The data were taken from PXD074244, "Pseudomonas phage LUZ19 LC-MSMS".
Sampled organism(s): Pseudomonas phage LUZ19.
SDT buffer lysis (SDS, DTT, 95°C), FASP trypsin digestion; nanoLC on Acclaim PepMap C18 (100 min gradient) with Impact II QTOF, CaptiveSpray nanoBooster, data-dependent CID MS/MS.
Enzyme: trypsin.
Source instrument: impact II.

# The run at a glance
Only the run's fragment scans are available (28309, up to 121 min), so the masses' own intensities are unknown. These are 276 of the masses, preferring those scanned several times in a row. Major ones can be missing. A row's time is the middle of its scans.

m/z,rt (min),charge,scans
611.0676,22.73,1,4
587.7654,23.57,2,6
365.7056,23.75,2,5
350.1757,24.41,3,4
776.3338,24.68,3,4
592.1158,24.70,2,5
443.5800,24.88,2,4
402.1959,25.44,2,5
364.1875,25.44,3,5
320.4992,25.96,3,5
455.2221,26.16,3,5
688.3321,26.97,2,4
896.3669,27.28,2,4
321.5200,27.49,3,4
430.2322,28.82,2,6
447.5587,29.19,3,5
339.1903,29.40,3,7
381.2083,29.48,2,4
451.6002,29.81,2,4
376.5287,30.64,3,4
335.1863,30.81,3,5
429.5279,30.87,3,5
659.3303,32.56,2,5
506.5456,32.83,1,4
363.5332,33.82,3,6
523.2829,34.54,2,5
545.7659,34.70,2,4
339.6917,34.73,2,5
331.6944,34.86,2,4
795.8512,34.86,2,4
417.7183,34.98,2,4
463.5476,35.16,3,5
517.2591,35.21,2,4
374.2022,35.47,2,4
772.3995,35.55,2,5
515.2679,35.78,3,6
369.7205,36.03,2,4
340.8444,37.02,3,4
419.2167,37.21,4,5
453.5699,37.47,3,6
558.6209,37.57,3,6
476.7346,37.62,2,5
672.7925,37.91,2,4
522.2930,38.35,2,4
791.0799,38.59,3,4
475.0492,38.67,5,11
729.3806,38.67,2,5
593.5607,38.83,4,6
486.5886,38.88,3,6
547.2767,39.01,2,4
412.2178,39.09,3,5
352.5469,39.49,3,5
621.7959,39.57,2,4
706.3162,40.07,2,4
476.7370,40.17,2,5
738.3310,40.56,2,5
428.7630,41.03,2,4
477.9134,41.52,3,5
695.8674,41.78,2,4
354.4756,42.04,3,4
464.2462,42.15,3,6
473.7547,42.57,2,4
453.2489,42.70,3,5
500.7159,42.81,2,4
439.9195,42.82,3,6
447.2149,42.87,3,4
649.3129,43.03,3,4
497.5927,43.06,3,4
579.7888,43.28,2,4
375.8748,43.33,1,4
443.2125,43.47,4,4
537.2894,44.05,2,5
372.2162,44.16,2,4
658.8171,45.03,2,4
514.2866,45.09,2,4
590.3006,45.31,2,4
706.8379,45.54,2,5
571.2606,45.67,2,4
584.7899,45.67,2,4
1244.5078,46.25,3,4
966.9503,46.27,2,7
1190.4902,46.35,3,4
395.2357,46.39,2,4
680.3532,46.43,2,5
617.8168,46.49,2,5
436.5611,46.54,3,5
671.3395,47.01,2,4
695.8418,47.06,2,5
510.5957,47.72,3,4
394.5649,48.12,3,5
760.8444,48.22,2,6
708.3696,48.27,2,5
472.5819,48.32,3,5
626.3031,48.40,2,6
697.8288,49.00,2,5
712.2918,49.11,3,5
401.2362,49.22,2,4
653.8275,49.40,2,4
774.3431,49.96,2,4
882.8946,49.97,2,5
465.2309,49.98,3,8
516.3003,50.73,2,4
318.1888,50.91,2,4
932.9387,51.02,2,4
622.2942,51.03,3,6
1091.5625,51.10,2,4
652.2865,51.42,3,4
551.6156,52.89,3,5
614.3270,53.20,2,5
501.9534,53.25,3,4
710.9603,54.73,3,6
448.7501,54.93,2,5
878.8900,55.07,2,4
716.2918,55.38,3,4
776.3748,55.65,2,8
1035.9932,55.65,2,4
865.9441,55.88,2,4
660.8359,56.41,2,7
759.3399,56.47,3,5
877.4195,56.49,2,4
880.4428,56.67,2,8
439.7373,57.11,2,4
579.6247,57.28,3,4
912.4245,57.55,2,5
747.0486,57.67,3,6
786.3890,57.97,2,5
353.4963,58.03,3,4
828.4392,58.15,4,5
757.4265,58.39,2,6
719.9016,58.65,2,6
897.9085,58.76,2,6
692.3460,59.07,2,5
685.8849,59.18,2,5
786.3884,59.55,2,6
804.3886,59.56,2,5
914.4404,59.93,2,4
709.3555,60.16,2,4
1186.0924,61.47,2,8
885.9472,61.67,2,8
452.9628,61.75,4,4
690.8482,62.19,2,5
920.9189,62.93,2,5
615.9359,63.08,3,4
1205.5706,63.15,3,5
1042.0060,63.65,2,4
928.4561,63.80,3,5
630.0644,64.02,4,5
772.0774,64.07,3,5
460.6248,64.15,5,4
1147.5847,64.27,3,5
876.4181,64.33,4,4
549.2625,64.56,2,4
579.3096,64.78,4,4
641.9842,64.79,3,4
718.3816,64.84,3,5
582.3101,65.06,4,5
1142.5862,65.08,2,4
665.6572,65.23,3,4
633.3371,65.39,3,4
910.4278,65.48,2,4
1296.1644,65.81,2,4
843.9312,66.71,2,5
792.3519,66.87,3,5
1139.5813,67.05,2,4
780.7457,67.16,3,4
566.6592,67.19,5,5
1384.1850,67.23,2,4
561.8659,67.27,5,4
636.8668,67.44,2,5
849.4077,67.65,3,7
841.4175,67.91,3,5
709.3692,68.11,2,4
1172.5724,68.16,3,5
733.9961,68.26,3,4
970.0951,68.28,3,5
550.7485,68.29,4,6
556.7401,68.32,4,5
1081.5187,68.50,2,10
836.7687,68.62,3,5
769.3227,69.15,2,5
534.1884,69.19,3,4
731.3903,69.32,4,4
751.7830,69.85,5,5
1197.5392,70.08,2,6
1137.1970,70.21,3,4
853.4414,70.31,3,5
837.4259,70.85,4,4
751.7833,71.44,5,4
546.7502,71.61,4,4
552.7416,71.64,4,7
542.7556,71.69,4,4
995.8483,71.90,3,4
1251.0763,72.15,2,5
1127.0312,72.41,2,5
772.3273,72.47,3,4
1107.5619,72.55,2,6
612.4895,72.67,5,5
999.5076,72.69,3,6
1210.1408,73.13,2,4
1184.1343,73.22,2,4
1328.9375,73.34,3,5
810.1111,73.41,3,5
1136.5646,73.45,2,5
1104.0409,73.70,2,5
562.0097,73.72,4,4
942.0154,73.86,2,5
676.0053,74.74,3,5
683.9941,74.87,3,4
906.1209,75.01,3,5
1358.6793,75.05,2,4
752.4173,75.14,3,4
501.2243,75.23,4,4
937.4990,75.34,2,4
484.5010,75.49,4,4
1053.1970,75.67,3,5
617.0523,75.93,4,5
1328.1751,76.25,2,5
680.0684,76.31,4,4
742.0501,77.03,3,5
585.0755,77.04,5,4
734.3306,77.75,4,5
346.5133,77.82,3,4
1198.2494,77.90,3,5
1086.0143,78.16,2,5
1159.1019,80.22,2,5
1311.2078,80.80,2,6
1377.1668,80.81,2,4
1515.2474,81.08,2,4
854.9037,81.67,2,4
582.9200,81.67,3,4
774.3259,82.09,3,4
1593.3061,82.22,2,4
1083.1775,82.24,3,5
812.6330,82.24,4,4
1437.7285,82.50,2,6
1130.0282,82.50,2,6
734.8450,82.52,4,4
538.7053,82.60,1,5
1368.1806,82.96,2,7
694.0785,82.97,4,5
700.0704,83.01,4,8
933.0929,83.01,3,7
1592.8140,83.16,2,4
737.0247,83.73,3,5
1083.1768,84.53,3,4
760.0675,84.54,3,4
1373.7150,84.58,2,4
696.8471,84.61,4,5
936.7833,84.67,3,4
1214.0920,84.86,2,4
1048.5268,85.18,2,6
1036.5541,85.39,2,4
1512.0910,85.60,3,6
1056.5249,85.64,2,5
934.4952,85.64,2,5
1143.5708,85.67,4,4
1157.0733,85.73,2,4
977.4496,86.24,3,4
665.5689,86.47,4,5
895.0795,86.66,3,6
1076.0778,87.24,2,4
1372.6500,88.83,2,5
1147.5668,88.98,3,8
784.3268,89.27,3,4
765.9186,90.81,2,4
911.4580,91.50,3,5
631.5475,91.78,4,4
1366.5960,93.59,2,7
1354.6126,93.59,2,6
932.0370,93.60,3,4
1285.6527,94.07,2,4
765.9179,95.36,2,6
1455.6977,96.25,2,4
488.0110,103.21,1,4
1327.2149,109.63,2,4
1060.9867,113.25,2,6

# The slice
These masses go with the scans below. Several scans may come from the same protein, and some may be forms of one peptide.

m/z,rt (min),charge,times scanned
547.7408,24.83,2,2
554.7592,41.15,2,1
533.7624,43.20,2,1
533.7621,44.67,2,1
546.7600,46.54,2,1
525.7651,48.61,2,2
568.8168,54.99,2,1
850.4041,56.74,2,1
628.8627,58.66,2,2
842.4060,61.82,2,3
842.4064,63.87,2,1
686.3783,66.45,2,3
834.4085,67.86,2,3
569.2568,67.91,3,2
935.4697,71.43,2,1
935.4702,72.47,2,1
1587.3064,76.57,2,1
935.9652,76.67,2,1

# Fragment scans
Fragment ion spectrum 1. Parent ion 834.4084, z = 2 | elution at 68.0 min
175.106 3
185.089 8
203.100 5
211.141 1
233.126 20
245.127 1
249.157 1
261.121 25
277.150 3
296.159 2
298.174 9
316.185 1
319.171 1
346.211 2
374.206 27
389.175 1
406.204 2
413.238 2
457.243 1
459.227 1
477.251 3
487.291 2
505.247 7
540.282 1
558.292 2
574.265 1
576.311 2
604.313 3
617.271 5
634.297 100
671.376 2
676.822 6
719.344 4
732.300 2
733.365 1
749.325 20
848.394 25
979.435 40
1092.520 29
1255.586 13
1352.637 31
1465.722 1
Matched peaks: 175.106 (a2), 185.089 (b2-H2O), 203.100 (b2), 245.127 (y2-NH3), 298.174 (b3-H2O), 316.185 (b3), 319.171 (y3), 374.206 (internal LPY), 389.175 (y4-NH3), 406.204 (y4), 413.238 (b4), 459.227 (internal LMVD), 487.291 (internal LPYL), 505.247 (internal PYLM), 558.292 (b5-H2O), 576.311 (b5), 604.313 (internal PYLMV), 617.271 (y6-NH3), 634.297 (y6), 671.376 (b6-H2O), 676.822 (y12(2+)), 719.344 (internal PYLMVD), 732.300 (y7-NH3), 733.365 (y13(2+)), 749.325 (y7), 848.394 (y8), 979.435 (y9), 1092.520 (y10), 1255.586 (y11), 1352.637 (y12), 1465.722 (y13)
Rank 1: TTLPYLMVDPMSGSR
Confidence: almost certain, 99%
Also possible: none close
Protein: Head-tail connector protein (gp30, A9J7B4)

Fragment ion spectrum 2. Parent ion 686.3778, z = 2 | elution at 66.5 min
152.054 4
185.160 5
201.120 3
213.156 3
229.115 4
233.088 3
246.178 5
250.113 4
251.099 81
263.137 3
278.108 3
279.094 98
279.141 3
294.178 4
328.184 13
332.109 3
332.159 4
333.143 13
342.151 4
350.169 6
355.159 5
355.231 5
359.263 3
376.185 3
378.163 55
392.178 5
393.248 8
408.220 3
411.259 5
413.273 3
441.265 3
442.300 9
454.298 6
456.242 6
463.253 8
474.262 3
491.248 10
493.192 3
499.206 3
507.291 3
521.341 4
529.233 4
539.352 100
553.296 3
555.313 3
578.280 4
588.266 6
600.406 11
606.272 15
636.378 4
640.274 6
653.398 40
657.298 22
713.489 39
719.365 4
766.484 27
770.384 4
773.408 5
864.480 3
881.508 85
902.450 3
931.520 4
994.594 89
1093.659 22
Matched peaks: 229.115 (internal LD), 246.178 (y2), 251.099 (a2), 263.137 (internal YV), 279.094 (b2), 328.184 (internal VLD), 350.169 (a3), 378.163 (b3), 393.248 (internal PPVV), 408.220 (internal NPPV), 441.265 (y8(2+)), 442.300 (y4), 456.242 (internal LDIN), 463.253 (a4), 491.248 (b4), 539.352 (y5), 578.280 (a5), 588.266 (b5-H2O), 606.272 (b5), 636.378 (y6-NH3), 653.398 (y6), 719.365 (b6), 766.484 (y7), 864.480 (y8-NH3), 881.508 (y8), 994.594 (y9), 1093.659 (y10)
Rank 1: N[Deamidated]YVLDINPPVVK
Confidence: almost certain, 99%
Also possible: none close
Protein: Tail fibre protein (gp40, A9J7D0)

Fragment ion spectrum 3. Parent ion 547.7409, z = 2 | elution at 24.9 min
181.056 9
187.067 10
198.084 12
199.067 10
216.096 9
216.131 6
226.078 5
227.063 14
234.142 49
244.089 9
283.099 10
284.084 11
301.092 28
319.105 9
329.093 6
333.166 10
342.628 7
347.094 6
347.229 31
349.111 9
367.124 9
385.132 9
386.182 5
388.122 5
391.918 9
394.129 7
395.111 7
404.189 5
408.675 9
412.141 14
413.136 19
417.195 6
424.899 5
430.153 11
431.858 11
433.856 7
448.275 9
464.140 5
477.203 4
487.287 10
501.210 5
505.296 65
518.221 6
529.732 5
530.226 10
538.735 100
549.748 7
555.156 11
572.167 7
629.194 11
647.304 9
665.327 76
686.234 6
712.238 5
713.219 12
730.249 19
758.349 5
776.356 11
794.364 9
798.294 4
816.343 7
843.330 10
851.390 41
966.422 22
Matched peaks: 216.096 (a2), 216.131 (y2-H2O), 226.078 (b2-H2O), 227.063 (b2-NH3), 234.142 (y2), 244.089 (b2), 283.099 (b3-H2O), 284.084 (b3-NH3), 319.105 (internal C[Carbamidomethyl]GT), 333.166 (y6(2+)), 347.229 (y3), 412.141 (b4-H2O), 413.136 (b4-NH3), 417.195 (y8-H2O(2+)), 430.153 (b4), 448.275 (y4), 487.287 (y5-H2O), 505.296 (y5), 538.735 (p-H2O(2+)), 572.167 (b5-H2O), 629.194 (b6-H2O), 665.327 (y6), 730.249 (b7-H2O), 776.356 (y7-H2O), 794.364 (y7), 843.330 (b8-H2O), 851.390 (y8), 966.422 (y9)
Rank 1: QDGEC[Carbamidomethyl]GTLSK
Confidence: almost certain, 99%
Also possible: none close
Protein: Filaggrin-2 (FLG2, Q5D862, Homo sapiens), a common contaminant

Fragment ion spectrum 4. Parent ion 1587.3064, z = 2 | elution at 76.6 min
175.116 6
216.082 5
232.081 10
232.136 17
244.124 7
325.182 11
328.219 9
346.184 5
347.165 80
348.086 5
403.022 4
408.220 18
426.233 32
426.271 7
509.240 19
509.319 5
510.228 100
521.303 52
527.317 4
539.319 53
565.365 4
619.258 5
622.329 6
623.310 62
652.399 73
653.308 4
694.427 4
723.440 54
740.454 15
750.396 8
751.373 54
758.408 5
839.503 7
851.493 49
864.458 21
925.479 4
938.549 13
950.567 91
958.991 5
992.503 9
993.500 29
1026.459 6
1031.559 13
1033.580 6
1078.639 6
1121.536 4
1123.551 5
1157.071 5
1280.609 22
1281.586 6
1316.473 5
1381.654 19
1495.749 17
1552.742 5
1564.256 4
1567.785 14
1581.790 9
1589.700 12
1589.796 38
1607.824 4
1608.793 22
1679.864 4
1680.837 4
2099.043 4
Matched peaks: nothing assigned
Rank 1: no confident match

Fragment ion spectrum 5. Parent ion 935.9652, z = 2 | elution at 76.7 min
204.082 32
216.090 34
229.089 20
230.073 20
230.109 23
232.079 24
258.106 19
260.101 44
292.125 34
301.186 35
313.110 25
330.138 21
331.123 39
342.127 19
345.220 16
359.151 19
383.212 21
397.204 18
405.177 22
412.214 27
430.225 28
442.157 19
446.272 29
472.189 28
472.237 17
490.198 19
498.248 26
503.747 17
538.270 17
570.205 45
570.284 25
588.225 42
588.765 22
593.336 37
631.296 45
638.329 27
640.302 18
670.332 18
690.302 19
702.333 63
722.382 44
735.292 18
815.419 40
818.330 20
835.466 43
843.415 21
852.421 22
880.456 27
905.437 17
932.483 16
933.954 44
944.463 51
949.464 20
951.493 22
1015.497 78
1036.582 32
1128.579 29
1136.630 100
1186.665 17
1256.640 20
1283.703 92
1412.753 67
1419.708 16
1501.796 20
Matched peaks: 230.073 (b2), 313.110 (b3-H2O), 331.123 (b3), 345.220 (y3), 405.177 (internal QEF), 442.157 (b4-NH3), 446.272 (y4), 570.205 (b5-H2O), 588.225 (b5), 593.336 (y5), 722.382 (y6), 735.292 (b6), 818.330 (b7-H2O), 835.466 (y7), 1136.630 (y10), 1283.703 (y11), 1412.753 (y12)
Rank 1: NN[Deamidated]TQEFTVTLEFTVAR
Confidence: about even, 50%
Also possible: N[Deamidated]NTQEFTVTLEFTVAR, about even, 50%
Protein: Tail fibre protein (gp40, A9J7D0)

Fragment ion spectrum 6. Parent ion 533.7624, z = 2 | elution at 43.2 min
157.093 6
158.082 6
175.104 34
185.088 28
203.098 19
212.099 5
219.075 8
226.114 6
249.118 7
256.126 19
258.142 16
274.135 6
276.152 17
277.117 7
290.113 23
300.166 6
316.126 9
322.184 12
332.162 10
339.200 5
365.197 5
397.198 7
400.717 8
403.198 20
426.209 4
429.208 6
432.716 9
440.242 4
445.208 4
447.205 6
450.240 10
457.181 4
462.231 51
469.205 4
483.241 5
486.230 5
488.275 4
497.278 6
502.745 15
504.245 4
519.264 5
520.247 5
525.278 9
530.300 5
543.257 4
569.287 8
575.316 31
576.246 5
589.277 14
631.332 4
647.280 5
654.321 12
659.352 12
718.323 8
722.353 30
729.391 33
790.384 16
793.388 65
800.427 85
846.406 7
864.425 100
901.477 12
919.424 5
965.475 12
Matched peaks: 256.126 (b3-H2O), 258.142 (y2-H2O), 274.135 (b3), 276.152 (y2), 316.126 (internal WE), 332.162 (internal AM[Oxidation]L), 365.197 (y6-CH4SO(2+)), 397.198 (y6(2+)), 400.717 (y7-CH4SO(2+)), 403.198 (internal AAM[Oxidation]L), 432.716 (y7(2+)), 445.208 (y3-NH3), 447.205 (internal M[Oxidation]LW), 462.231 (y3), 483.241 (y8(2+)), 575.316 (y4), 576.246 (internal M[Oxidation]LWE), 722.353 (y5), 729.391 (y6-CH4SO), 793.388 (y6), 800.427 (y7-CH4SO), 846.406 (y7-H2O), 864.425 (y7), 901.477 (y8-CH4SO), 965.475 (y8)
Rank 1: TTAAM[Oxidation]LWEK
Confidence: almost certain, 99%
Also possible: none close
Protein: Head-tail connector protein (gp30, A9J7B4)

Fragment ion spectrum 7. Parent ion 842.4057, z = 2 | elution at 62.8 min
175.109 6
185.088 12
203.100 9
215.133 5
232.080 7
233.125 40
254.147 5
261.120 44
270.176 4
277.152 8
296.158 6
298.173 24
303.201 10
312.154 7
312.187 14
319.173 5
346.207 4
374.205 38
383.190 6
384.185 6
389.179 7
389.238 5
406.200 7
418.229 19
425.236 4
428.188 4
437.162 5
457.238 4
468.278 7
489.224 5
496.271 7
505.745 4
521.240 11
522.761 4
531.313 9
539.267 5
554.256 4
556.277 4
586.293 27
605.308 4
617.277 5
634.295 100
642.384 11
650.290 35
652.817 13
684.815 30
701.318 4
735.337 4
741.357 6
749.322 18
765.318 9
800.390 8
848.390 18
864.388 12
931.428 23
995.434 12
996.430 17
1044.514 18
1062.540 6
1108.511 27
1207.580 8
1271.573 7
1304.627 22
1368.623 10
Compared with scan 1, this peptide measures about 15.99 Da heavier. Shared peaks include scan 1's b2, y3, y4, y6, y7 and y8. Moved by the same mass, divided by the ion's charge: scan 1's y10 to 1108.511, y11 to 1271.573, y12 to 1368.623, y12(2+) to 684.815, y13(2+) to 741.357.
Matched peaks: 175.109 (a2), 203.100 (b2), 298.173 (b3-H2O), 312.154 (internal VDP), 319.173 (y3), 374.205 (internal LPY), 389.179 (y4-NH3), 406.200 (y4), 521.240 (internal PYLM[Oxidation]), 634.295 (y6), 652.817 (y12-CH4SO(2+)), 684.815 (y12(2+)), 735.337 (internal PYLM[Oxidation]VD), 741.357 (y13(2+)), 749.322 (y7), 848.390 (y8), 931.428 (y9-CH4SO), 1044.514 (y10-CH4SO), 1108.511 (y10), 1207.580 (y11-CH4SO), 1271.573 (y11), 1304.627 (y12-CH4SO), 1368.623 (y12)
Rank 1: TTLPYLM[Oxidation]VDPMSGSR
Confidence: almost certain, 98%
Also possible: none close
Protein: Head-tail connector protein (gp30, A9J7B4)

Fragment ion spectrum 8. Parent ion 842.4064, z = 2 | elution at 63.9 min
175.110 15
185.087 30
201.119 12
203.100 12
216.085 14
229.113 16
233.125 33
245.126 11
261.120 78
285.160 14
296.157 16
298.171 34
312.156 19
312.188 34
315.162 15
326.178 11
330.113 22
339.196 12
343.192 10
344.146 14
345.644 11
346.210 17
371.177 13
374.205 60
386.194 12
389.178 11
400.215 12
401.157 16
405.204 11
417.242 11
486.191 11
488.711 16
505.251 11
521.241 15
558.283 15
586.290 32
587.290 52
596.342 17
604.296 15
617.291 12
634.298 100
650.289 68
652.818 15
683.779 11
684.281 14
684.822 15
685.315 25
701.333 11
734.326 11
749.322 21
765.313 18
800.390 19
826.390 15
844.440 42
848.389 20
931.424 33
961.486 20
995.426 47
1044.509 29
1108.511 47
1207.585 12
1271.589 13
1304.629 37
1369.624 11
Same precursor as scan 7. Recurring here: that scan's b2, y6, y7, y8, y10, y11 and y12(2+).
Matched peaks: 175.110 (a2), 203.100 (b2), 245.126 (y2-NH3), 298.171 (b3-H2O), 312.156 (internal VDP), 374.205 (internal LPY), 389.178 (y4-NH3), 521.241 (internal PYLM[Oxidation]), 558.283 (b5-H2O), 634.298 (y6), 652.818 (y12-CH4SO(2+)), 684.822 (y12(2+)), 749.322 (y7), 848.389 (y8), 931.424 (y9-CH4SO), 995.426 (y9), 1044.509 (y10-CH4SO), 1108.511 (y10), 1271.589 (y11), 1304.629 (y12-CH4SO)
Rank 1: TTLPYLM[Oxidation]VDPMSGSR
Confidence: almost certain, 98%
Also possible: none close
Protein: Head-tail connector protein (gp30, A9J7B4)

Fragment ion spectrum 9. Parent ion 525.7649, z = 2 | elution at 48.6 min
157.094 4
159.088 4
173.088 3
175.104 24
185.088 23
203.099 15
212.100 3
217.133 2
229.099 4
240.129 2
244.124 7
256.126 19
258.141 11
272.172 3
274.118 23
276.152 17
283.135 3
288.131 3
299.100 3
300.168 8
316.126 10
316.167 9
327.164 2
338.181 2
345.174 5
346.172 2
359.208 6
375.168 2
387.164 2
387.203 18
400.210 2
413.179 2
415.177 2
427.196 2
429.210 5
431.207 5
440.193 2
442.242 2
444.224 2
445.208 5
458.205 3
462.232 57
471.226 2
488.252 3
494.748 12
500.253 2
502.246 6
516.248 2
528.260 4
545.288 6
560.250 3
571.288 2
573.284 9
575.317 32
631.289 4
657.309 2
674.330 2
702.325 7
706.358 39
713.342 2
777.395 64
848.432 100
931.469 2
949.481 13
Relative to scan 6, the neutral mass is about 15.99 Da lighter. Shared peaks include scan 6's y2, y3 and y4. Moved by the same mass: that scan's y5 to 706.358, y6 to 777.395, y7 to 848.432, y8 to 949.481.
Matched peaks: 203.099 (b2), 256.126 (b3-H2O), 258.141 (y2-H2O), 276.152 (y2), 288.131 (internal WE-CO), 300.168 (internal LW), 316.126 (internal WE), 316.167 (internal AML), 327.164 (b4-H2O), 345.174 (b4), 375.168 (internal TAAM), 387.203 (internal AAML), 429.210 (internal LWE), 431.207 (internal MLW), 444.224 (y3-H2O), 445.208 (y3-NH3), 458.205 (b5-H2O), 462.232 (y3), 502.246 (internal AMLW), 560.250 (internal MLWE), 571.288 (b6-H2O), 575.317 (y4), 706.358 (y5), 777.395 (y6), 848.432 (y7), 931.469 (y8-H2O), 949.481 (y8)
Rank 1: TTAAMLWEK
Confidence: almost certain, 99%
Also possible: none close
Protein: Head-tail connector protein (gp30, A9J7B4)

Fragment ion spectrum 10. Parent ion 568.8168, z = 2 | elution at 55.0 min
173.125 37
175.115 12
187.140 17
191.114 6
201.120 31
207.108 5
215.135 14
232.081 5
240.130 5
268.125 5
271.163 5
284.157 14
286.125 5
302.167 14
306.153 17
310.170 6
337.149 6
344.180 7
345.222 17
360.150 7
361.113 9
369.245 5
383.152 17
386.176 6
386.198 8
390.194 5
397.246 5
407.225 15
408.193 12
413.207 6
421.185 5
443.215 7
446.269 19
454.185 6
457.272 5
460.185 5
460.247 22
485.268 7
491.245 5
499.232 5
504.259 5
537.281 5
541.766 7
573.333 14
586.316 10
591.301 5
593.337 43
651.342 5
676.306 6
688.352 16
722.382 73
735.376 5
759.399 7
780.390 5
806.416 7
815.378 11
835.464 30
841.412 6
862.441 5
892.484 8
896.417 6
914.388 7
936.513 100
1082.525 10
Matched peaks: 173.125 (a2), 175.115 (y1), 201.120 (b2), 284.157 (b3-H2O), 302.167 (b3), 344.180 (internal TLE), 345.222 (y3), 397.246 (b4-H2O), 446.269 (y4), 460.247 (y8-NH3(2+)), 491.245 (internal TLEF), 593.337 (y5), 722.382 (y6), 835.464 (y7), 936.513 (y8)
Rank 1: TVTLEFTVAR
Confidence: almost certain, 99%
Also possible: none close
Protein: Tail fibre protein (gp40, A9J7D0)

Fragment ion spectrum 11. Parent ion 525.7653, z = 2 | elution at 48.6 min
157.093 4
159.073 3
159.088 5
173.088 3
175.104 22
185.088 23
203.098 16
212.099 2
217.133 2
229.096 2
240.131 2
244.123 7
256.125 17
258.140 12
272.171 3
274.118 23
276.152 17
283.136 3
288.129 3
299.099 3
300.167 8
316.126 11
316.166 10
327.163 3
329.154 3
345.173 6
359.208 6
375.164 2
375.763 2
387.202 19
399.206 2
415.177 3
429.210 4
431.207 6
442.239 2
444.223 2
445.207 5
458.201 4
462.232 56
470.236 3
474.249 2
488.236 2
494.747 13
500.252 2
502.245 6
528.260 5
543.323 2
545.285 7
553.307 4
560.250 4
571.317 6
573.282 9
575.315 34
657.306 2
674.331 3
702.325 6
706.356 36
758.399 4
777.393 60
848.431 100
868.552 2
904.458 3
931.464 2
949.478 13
The same precursor as scan 9 and at about the same time. Recurring here: scan 9's b4, y2, y3, y4, y5, y6, y7 and y8.
Matched peaks: 159.088 (Imm-W), 175.104 (a2), 185.088 (b2-H2O), 203.098 (b2), 256.125 (b3-H2O), 258.140 (y2-H2O), 276.152 (y2), 300.167 (internal LW), 316.126 (internal WE), 316.166 (internal AML), 327.163 (b4-H2O), 345.173 (b4), 375.164 (internal TAAM), 387.202 (internal AAML), 429.210 (internal LWE), 431.207 (internal MLW), 444.223 (y3-H2O), 445.207 (y3-NH3), 458.201 (b5-H2O), 462.232 (y3), 502.245 (internal AMLW), 560.250 (internal MLWE), 575.315 (y4), 706.356 (y5), 777.393 (y6), 848.431 (y7), 931.464 (y8-H2O), 949.478 (y8)
Rank 1: TTAAMLWEK
Confidence: almost certain, 99%
Also possible: none close
Protein: Head-tail connector protein (gp30, A9J7B4)

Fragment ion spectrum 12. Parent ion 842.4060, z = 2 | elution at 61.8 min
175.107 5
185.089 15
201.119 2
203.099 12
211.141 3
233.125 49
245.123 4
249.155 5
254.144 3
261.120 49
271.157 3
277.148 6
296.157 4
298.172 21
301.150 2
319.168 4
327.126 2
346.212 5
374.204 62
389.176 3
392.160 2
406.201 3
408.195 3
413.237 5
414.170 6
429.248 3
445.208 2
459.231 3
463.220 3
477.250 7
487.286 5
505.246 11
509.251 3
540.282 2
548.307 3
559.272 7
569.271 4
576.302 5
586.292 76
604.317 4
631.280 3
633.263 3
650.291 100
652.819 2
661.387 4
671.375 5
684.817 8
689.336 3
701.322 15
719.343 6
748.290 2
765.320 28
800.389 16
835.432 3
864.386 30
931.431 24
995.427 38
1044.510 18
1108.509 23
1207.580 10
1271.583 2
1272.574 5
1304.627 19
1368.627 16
Same precursor as scan 7. A modification may sit on another residue here, which would move the fragments between the two sites. Recurring here: that scan's b2, y3, y4, y10, y11, y12 and y12(2+).
Matched peaks: 175.107 (a2), 203.099 (b2), 245.123 (y2-NH3), 298.172 (b3-H2O), 319.168 (y3), 374.204 (internal LPY), 389.176 (y4-NH3), 406.201 (y4), 408.195 (internal YLM), 413.237 (b4), 487.286 (internal LPYL), 505.246 (internal PYLM), 548.307 (a5), 576.302 (b5), 586.292 (y6-CH4SO), 604.317 (internal PYLMV), 633.263 (y6-NH3), 650.291 (y6), 652.819 (y12-CH4SO(2+)), 671.375 (b6-H2O), 684.817 (y12(2+)), 701.322 (y7-CH4SO), 719.343 (internal PYLMVD), 748.290 (y7-NH3), 765.320 (y7), 800.389 (y8-CH4SO), 864.386 (y8), 931.431 (y9-CH4SO), 995.427 (y9), 1044.510 (y10-CH4SO), 1108.509 (y10), 1207.580 (y11-CH4SO), 1271.583 (y11), 1304.627 (y12-CH4SO), 1368.627 (y12)
Rank 1: TTLPYLMVDPM[Oxidation]SGSR
Confidence: almost certain, 98%
Also possible: none close
Protein: Head-tail connector protein (gp30, A9J7B4)

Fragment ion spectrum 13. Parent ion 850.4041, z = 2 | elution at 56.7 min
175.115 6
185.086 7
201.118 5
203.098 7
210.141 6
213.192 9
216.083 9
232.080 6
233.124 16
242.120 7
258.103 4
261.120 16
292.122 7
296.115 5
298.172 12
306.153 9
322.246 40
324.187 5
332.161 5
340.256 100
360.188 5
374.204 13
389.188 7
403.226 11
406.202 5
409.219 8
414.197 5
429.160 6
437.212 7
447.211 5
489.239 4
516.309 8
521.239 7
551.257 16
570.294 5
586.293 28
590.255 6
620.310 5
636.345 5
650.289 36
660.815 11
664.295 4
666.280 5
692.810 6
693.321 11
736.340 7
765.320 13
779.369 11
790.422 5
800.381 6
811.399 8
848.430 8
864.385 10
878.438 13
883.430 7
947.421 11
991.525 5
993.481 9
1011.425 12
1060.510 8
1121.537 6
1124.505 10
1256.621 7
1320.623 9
Against scan 8, the neutral mass is about 16.00 Da heavier. Shifted by that mass: scan 8's y6 to 650.289, y7 to 765.320, y8 to 864.385, y9 to 1011.425, y10 to 1124.505.
Matched peaks: 298.172 (b3-H2O), 406.202 (y4), 489.239 (y5-CH4SO), 586.293 (y6-CH4SO), 650.289 (y6), 660.815 (y12-CH4SO(2+)), 692.810 (y12(2+)), 765.320 (y7), 864.385 (y8), 947.421 (y9-CH4SO), 1011.425 (y9), 1060.510 (y10-CH4SO), 1124.505 (y10), 1320.623 (y12-CH4SO)
Rank 1: TTLPYLM[Oxidation]VDPM[Oxidation]SGSR
Confidence: almost certain, 99%
Also possible: none close
Protein: Head-tail connector protein (gp30, A9J7B4)

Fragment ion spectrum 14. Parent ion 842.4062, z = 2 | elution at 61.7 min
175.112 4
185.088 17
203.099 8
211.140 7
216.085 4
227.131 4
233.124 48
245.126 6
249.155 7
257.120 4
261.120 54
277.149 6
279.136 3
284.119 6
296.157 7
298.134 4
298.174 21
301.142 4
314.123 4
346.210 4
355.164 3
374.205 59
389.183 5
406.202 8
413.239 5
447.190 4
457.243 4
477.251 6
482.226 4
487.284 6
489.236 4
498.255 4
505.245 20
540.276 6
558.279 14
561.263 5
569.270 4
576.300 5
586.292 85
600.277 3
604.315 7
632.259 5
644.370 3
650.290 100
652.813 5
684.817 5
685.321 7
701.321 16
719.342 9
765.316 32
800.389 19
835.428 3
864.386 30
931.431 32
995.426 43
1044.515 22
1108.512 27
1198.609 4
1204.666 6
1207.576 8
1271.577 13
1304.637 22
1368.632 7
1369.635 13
Same precursor as scan 8, but 2 min earlier. A modification may sit on another residue here, which would move the fragments between the two sites. Shared peaks include that scan's b2, y9, y10, y11 and y12(2+).
Matched peaks: 185.088 (b2-H2O), 203.099 (b2), 245.126 (y2-NH3), 298.174 (b3-H2O), 374.205 (internal LPY), 389.183 (y4-NH3), 406.202 (y4), 413.239 (b4), 505.245 (internal PYLM), 576.300 (b5), 586.292 (y6-CH4SO), 604.315 (internal PYLMV), 650.290 (y6), 652.813 (y12-CH4SO(2+)), 684.817 (y12(2+)), 685.321 (y12(2+) iso1), 701.321 (y7-CH4SO), 719.342 (internal PYLMVD), 765.316 (y7), 800.389 (y8-CH4SO), 864.386 (y8), 931.431 (y9-CH4SO), 995.426 (y9), 1044.515 (y10-CH4SO), 1108.512 (y10), 1207.576 (y11-CH4SO), 1271.577 (y11), 1368.632 (y12)
Rank 1: TTLPYLMVDPM[Oxidation]SGSR
Confidence: almost certain, 99%
Also possible: none close
Protein: Head-tail connector protein (gp30, A9J7B4)

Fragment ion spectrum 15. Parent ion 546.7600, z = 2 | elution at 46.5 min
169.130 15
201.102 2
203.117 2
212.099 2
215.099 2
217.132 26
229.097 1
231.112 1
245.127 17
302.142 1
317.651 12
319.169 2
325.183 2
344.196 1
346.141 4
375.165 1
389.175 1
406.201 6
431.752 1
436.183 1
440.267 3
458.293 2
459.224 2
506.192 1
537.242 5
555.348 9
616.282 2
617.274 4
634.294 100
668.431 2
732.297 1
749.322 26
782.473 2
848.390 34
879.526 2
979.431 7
Relative to scan 1, this peptide measures about 575.30 Da lighter. Recurring here: scan 1's y3, y4, y6, y7, y8 and y9.
Matched peaks: 215.099 (internal VD), 217.132 (a2), 229.097 (internal PM), 245.127 (b2), 302.142 (y3-NH3), 317.651 (y6(2+)), 319.169 (y3), 344.196 (b3), 346.141 (internal MVD), 375.165 (y7(2+)), 389.175 (y4-NH3), 406.201 (y4), 459.224 (b4), 537.242 (y5), 616.282 (y6-H2O), 617.274 (y6-NH3), 634.294 (y6), 732.297 (y7-NH3), 749.322 (y7), 848.390 (y8), 979.431 (y9)
Rank 1: LMVDPMSGSR
Confidence: almost certain, 99%
Also possible: none close
Protein: Head-tail connector protein (gp30, A9J7B4)

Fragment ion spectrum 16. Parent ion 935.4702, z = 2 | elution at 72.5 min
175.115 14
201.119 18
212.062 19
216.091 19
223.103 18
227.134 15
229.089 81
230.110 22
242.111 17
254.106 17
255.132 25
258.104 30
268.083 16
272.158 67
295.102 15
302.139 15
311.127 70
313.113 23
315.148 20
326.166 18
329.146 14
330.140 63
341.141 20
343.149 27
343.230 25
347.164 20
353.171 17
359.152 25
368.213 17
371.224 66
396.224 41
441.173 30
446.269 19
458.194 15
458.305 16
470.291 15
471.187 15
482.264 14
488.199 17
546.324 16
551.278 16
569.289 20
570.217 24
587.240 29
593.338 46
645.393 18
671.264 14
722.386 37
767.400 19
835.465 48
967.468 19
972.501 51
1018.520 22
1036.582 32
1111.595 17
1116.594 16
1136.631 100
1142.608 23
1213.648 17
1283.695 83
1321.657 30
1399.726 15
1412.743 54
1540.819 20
Relative to scan 10, the neutral mass is about 733.31 Da heavier. The peaks in common include that scan's y4, y5, y6 and y7.
Matched peaks: 212.062 (b2-NH3), 229.089 (b2), 272.158 (internal TVA), 313.113 (b3-NH3), 330.140 (b3), 359.152 (internal TQE), 441.173 (b4-NH3), 446.269 (y4), 458.194 (b4), 570.217 (b5-NH3), 587.240 (b5), 593.338 (y5), 722.386 (y6), 835.465 (y7), 1136.631 (y10), 1283.695 (y11), 1412.743 (y12), 1540.819 (y13)
Rank 1: NNTQEFTVTLEFTVAR
Confidence: almost certain, 99%
Also possible: none close
Protein: Tail fibre protein (gp40, A9J7D0)

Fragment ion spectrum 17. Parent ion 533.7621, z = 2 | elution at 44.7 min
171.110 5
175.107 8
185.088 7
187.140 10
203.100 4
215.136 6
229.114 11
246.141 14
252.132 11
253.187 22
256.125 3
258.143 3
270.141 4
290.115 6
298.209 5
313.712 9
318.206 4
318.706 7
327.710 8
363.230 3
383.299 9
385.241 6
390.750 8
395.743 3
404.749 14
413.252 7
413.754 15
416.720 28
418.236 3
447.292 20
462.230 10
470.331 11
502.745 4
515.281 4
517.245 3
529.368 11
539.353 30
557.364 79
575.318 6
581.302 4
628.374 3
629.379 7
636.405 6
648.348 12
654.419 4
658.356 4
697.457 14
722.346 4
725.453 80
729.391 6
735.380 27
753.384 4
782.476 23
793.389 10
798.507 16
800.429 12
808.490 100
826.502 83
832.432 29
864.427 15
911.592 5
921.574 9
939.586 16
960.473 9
Same precursor as scan 6. The peaks in common include that scan's y3, y4, y5, y6 and y7.
Matched peaks: 175.107 (a2), 185.088 (b2-H2O), 203.100 (b2), 246.141 (a3), 256.125 (b3-H2O), 258.143 (y2-H2O), 462.230 (y3), 575.318 (y4), 658.356 (y5-CH4SO), 722.346 (y5), 729.391 (y6-CH4SO), 793.389 (y6), 800.429 (y7-CH4SO), 864.427 (y7)
Rank 1: TTAAM[Oxidation]LWEK
Confidence: highly likely, 90%
Also possible: none close
Protein: Head-tail connector protein (gp30, A9J7B4)

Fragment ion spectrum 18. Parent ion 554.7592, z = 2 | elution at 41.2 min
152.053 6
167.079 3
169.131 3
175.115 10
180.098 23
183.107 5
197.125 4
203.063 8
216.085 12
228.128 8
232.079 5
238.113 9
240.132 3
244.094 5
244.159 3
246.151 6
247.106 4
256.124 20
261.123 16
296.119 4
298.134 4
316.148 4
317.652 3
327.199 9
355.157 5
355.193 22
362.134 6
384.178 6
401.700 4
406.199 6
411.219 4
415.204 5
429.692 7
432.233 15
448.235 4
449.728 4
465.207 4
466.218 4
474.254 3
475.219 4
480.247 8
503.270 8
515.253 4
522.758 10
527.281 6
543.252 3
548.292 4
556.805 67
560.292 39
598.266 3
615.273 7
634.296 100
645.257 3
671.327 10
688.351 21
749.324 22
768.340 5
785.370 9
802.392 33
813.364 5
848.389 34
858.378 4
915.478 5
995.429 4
Relative to scan 15, this peptide measures about 16.00 Da heavier. Recurring here: scan 15's y4, y6, y6(2+), y7 and y8. Shifted by that mass: scan 15's b2 to 261.123, b4 to 475.219, y9 to 995.429.
Matched peaks: 261.123 (b2), 317.652 (y6(2+)), 362.134 (internal M[Oxidation]VD), 406.199 (y4), 411.219 (b4-CH4SO), 475.219 (b4), 522.758 (p-CH4SO(2+)), 634.296 (y6), 749.324 (y7), 848.389 (y8), 995.429 (y9)
Rank 1: LM[Oxidation]VDPMSGSR
Confidence: almost certain, 99%
Also possible: none close
Protein: Head-tail connector protein (gp30, A9J7B4)

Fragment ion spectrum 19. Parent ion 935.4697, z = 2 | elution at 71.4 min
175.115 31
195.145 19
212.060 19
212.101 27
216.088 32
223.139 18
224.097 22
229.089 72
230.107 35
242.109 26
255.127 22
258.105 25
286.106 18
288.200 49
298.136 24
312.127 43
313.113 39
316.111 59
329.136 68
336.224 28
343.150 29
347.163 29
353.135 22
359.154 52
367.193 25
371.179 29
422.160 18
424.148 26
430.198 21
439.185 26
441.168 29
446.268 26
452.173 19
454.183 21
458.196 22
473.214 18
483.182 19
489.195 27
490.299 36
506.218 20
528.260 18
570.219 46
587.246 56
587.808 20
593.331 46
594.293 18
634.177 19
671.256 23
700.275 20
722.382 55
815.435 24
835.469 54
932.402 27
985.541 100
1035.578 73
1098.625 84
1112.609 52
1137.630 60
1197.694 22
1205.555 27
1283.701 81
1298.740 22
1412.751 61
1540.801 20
Same precursor as scan 16. Recurring here: that scan's b5, y4, y5, y6, y7, y11, y12 and y13.
Matched peaks: 229.089 (b2), 312.127 (b3-H2O), 313.113 (b3-NH3), 359.154 (internal TQE), 441.168 (b4-NH3), 446.268 (y4), 458.196 (b4), 570.219 (b5-NH3), 587.246 (b5), 593.331 (y5), 722.382 (y6), 835.469 (y7), 1035.578 (y9), 1283.701 (y11), 1412.751 (y12), 1540.801 (y13)
Rank 1: NNTQEFTVTLEFTVAR
Confidence: almost certain, 99%
Also possible: none close
Protein: Tail fibre protein (gp40, A9J7D0)

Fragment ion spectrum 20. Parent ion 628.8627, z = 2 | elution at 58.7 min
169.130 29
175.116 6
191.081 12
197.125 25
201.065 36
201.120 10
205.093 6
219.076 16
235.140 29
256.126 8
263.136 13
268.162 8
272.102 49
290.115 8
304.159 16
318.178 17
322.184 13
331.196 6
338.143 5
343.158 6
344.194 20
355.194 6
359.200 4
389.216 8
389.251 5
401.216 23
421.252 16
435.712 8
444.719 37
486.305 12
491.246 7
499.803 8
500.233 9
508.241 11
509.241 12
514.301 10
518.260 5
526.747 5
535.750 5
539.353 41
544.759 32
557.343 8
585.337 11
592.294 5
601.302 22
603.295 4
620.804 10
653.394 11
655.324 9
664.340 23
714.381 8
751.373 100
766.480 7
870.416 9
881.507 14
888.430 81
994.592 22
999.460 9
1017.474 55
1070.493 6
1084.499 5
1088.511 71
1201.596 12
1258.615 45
Compared with scan 2, this peptide measures about 115.03 Da lighter. The peaks in common include that scan's y5, y6, y7, y8 and y9. Shifted by that mass: that scan's b3 to 263.136 (b2 here), b5 to 491.246 (b4 here).
Matched peaks: 235.140 (a2), 263.136 (b2), 491.246 (b4), 539.353 (y5), 653.394 (y6), 766.480 (y7), 881.507 (y8), 994.592 (y9)
Rank 1: YVLDINPPVVK
Confidence: highly likely, 85%
Also possible: none close
Protein: Tail fibre protein (gp40, A9J7D0)

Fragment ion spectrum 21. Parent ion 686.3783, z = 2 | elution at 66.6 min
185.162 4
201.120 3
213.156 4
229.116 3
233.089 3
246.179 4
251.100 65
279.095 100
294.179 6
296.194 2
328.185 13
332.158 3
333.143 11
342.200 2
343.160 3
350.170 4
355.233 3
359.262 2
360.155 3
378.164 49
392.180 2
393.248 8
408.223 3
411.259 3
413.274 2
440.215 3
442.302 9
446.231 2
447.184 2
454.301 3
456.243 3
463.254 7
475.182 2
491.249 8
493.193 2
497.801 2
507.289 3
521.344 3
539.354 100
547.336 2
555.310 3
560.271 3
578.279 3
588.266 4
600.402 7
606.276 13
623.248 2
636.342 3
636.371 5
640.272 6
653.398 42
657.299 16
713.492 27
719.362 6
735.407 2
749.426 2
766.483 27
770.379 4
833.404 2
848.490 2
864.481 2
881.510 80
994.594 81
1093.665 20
Same precursor as scan 2 and at about the same time. Recurring here: scan 2's y2, y4, y5, y6, y7, y8, y9 and y10.
Matched peaks: 229.116 (internal LD), 246.179 (y2), 251.100 (a2), 279.095 (b2), 294.179 (internal PPV), 328.185 (internal VLD), 342.200 (internal LDI), 343.160 (internal DIN), 350.170 (a3), 360.155 (b3-H2O), 378.164 (b3), 393.248 (internal PPVV), 408.223 (internal NPPV), 440.215 (internal DINP), 442.302 (y4), 456.243 (internal LDIN), 463.254 (a4), 491.249 (b4), 497.801 (y9(2+)), 539.354 (y5), 547.336 (y10(2+)), 578.279 (a5), 588.266 (b5-H2O), 606.276 (b5), 636.371 (y6-NH3), 653.398 (y6), 719.362 (b6), 766.483 (y7), 833.404 (b7), 864.481 (y8-NH3), 881.510 (y8), 994.594 (y9), 1093.665 (y10)
Rank 1: N[Deamidated]YVLDINPPVVK
Confidence: almost certain, 99%
Also possible: none close
Protein: Tail fibre protein (gp40, A9J7D0)

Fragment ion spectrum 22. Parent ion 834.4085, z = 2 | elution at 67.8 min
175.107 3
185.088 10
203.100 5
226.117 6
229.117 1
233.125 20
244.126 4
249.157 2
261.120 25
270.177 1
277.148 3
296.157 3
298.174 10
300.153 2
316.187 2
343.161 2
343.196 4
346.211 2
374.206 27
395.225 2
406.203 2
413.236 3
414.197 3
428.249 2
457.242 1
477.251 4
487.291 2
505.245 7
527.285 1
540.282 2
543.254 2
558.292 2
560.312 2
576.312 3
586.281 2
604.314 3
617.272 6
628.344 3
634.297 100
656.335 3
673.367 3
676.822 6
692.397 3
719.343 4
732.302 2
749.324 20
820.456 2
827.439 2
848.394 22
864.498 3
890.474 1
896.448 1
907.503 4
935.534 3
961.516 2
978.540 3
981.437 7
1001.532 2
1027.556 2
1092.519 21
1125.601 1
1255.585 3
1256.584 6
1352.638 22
Same precursor as scan 1 and at about the same time. Recurring here: that scan's y4, y6, y7, y8, y10, y11, y12 and y12(2+).
Matched peaks: 175.107 (a2), 185.088 (b2-H2O), 203.100 (b2), 298.174 (b3-H2O), 316.187 (b3), 374.206 (internal LPY), 395.225 (b4-H2O), 406.203 (y4), 413.236 (b4), 487.291 (internal LPYL), 505.245 (internal PYLM), 558.292 (b5-H2O), 576.312 (b5), 604.314 (internal PYLMV), 617.272 (y6-NH3), 634.297 (y6), 676.822 (y12(2+)), 719.343 (internal PYLMVD), 732.302 (y7-NH3), 749.324 (y7), 848.394 (y8), 1092.519 (y10), 1255.585 (y11), 1352.638 (y12)
Rank 1: TTLPYLMVDPMSGSR
Confidence: almost certain, 99%
Also possible: none close
Protein: Head-tail connector protein (gp30, A9J7B4)

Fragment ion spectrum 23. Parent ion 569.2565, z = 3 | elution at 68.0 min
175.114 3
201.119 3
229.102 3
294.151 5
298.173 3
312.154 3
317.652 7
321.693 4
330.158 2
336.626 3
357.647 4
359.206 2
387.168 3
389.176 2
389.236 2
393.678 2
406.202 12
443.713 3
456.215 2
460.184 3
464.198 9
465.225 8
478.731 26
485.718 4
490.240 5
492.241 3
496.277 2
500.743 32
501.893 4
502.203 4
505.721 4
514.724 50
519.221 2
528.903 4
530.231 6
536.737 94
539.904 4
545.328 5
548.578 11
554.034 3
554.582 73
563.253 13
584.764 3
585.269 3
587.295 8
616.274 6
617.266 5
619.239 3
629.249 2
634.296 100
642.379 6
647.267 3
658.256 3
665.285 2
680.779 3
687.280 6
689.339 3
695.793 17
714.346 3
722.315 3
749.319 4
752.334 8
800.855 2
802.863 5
Matched peaks: 298.173 (b3-H2O), 317.652 (y6(2+)), 389.176 (y4-NH3), 406.202 (y4), 460.184 (internal PMSGS), 464.198 (y12(3+)), 501.893 (y13(3+)), 563.253 (p-H2O(3+)), 617.266 (y6-NH3), 634.296 (y6), 647.267 (y11(2+)), 687.280 (y12-NH3(2+)), 695.793 (y12(2+)), 752.334 (y13(2+)), 802.863 (y14(2+))
Rank 1: TTLPYLMVDPMSGSR + a calcium ion in place of two protons (+37.947 Da) (site open)
Confidence: about even, 40%
Also possible: none close
Protein: Head-tail connector protein (gp30, A9J7B4), if the peptide is right

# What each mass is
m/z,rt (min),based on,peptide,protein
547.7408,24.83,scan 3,QDGEC[Carbamidomethyl]GTLSK,"FLG2 of Homo sapiens, a contaminant"
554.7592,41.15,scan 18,LM[Oxidation]VDPMSGSR,gp30
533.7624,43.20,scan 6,TTAAM[Oxidation]LWEK,gp30
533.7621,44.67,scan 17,TTAAM[Oxidation]LWEK,gp30
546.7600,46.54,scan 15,LMVDPMSGSR,gp30
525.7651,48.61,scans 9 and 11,TTAAMLWEK,gp30
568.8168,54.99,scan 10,TVTLEFTVAR,gp40
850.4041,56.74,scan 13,TTLPYLM[Oxidation]VDPM[Oxidation]SGSR,gp30
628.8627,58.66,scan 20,YVLDINPPVVK,gp40
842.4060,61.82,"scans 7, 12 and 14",TTLPYLMVDPM[Oxidation]SGSR,gp30
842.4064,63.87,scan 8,TTLPYLM[Oxidation]VDPMSGSR,gp30
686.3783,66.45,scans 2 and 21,N[Deamidated]YVLDINPPVVK,gp40
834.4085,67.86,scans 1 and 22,TTLPYLMVDPMSGSR,gp30
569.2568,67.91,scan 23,TTLPYLMVDPMSGSR with a calcium ion in place of two protons (+37.947 Da) (unlocalised) (only a guess),"gp30, if the peptide is right"
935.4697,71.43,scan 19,NNTQEFTVTLEFTVAR,gp40
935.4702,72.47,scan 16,NNTQEFTVTLEFTVAR,gp40
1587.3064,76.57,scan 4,unlabelled,-
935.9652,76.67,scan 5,NN[Deamidated]TQEFTVTLEFTVAR (site uncertain),gp40

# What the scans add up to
- Scans 1, 6, 7, 8, 9, 11, 12, 13, 14, 15, 17, 18 and 22: 3 peptides of Head-tail connector protein (gp30, A9J7B4). These scans cover residues 3-11 and 27-41 of its 510 residues. Scan 23 may belong here too.
- Scans 2, 5, 10, 16, 19, 20 and 21: 4 peptides of Tail fibre protein (gp40, A9J7D0). These scans cover residues 273-300 of its 301 residues.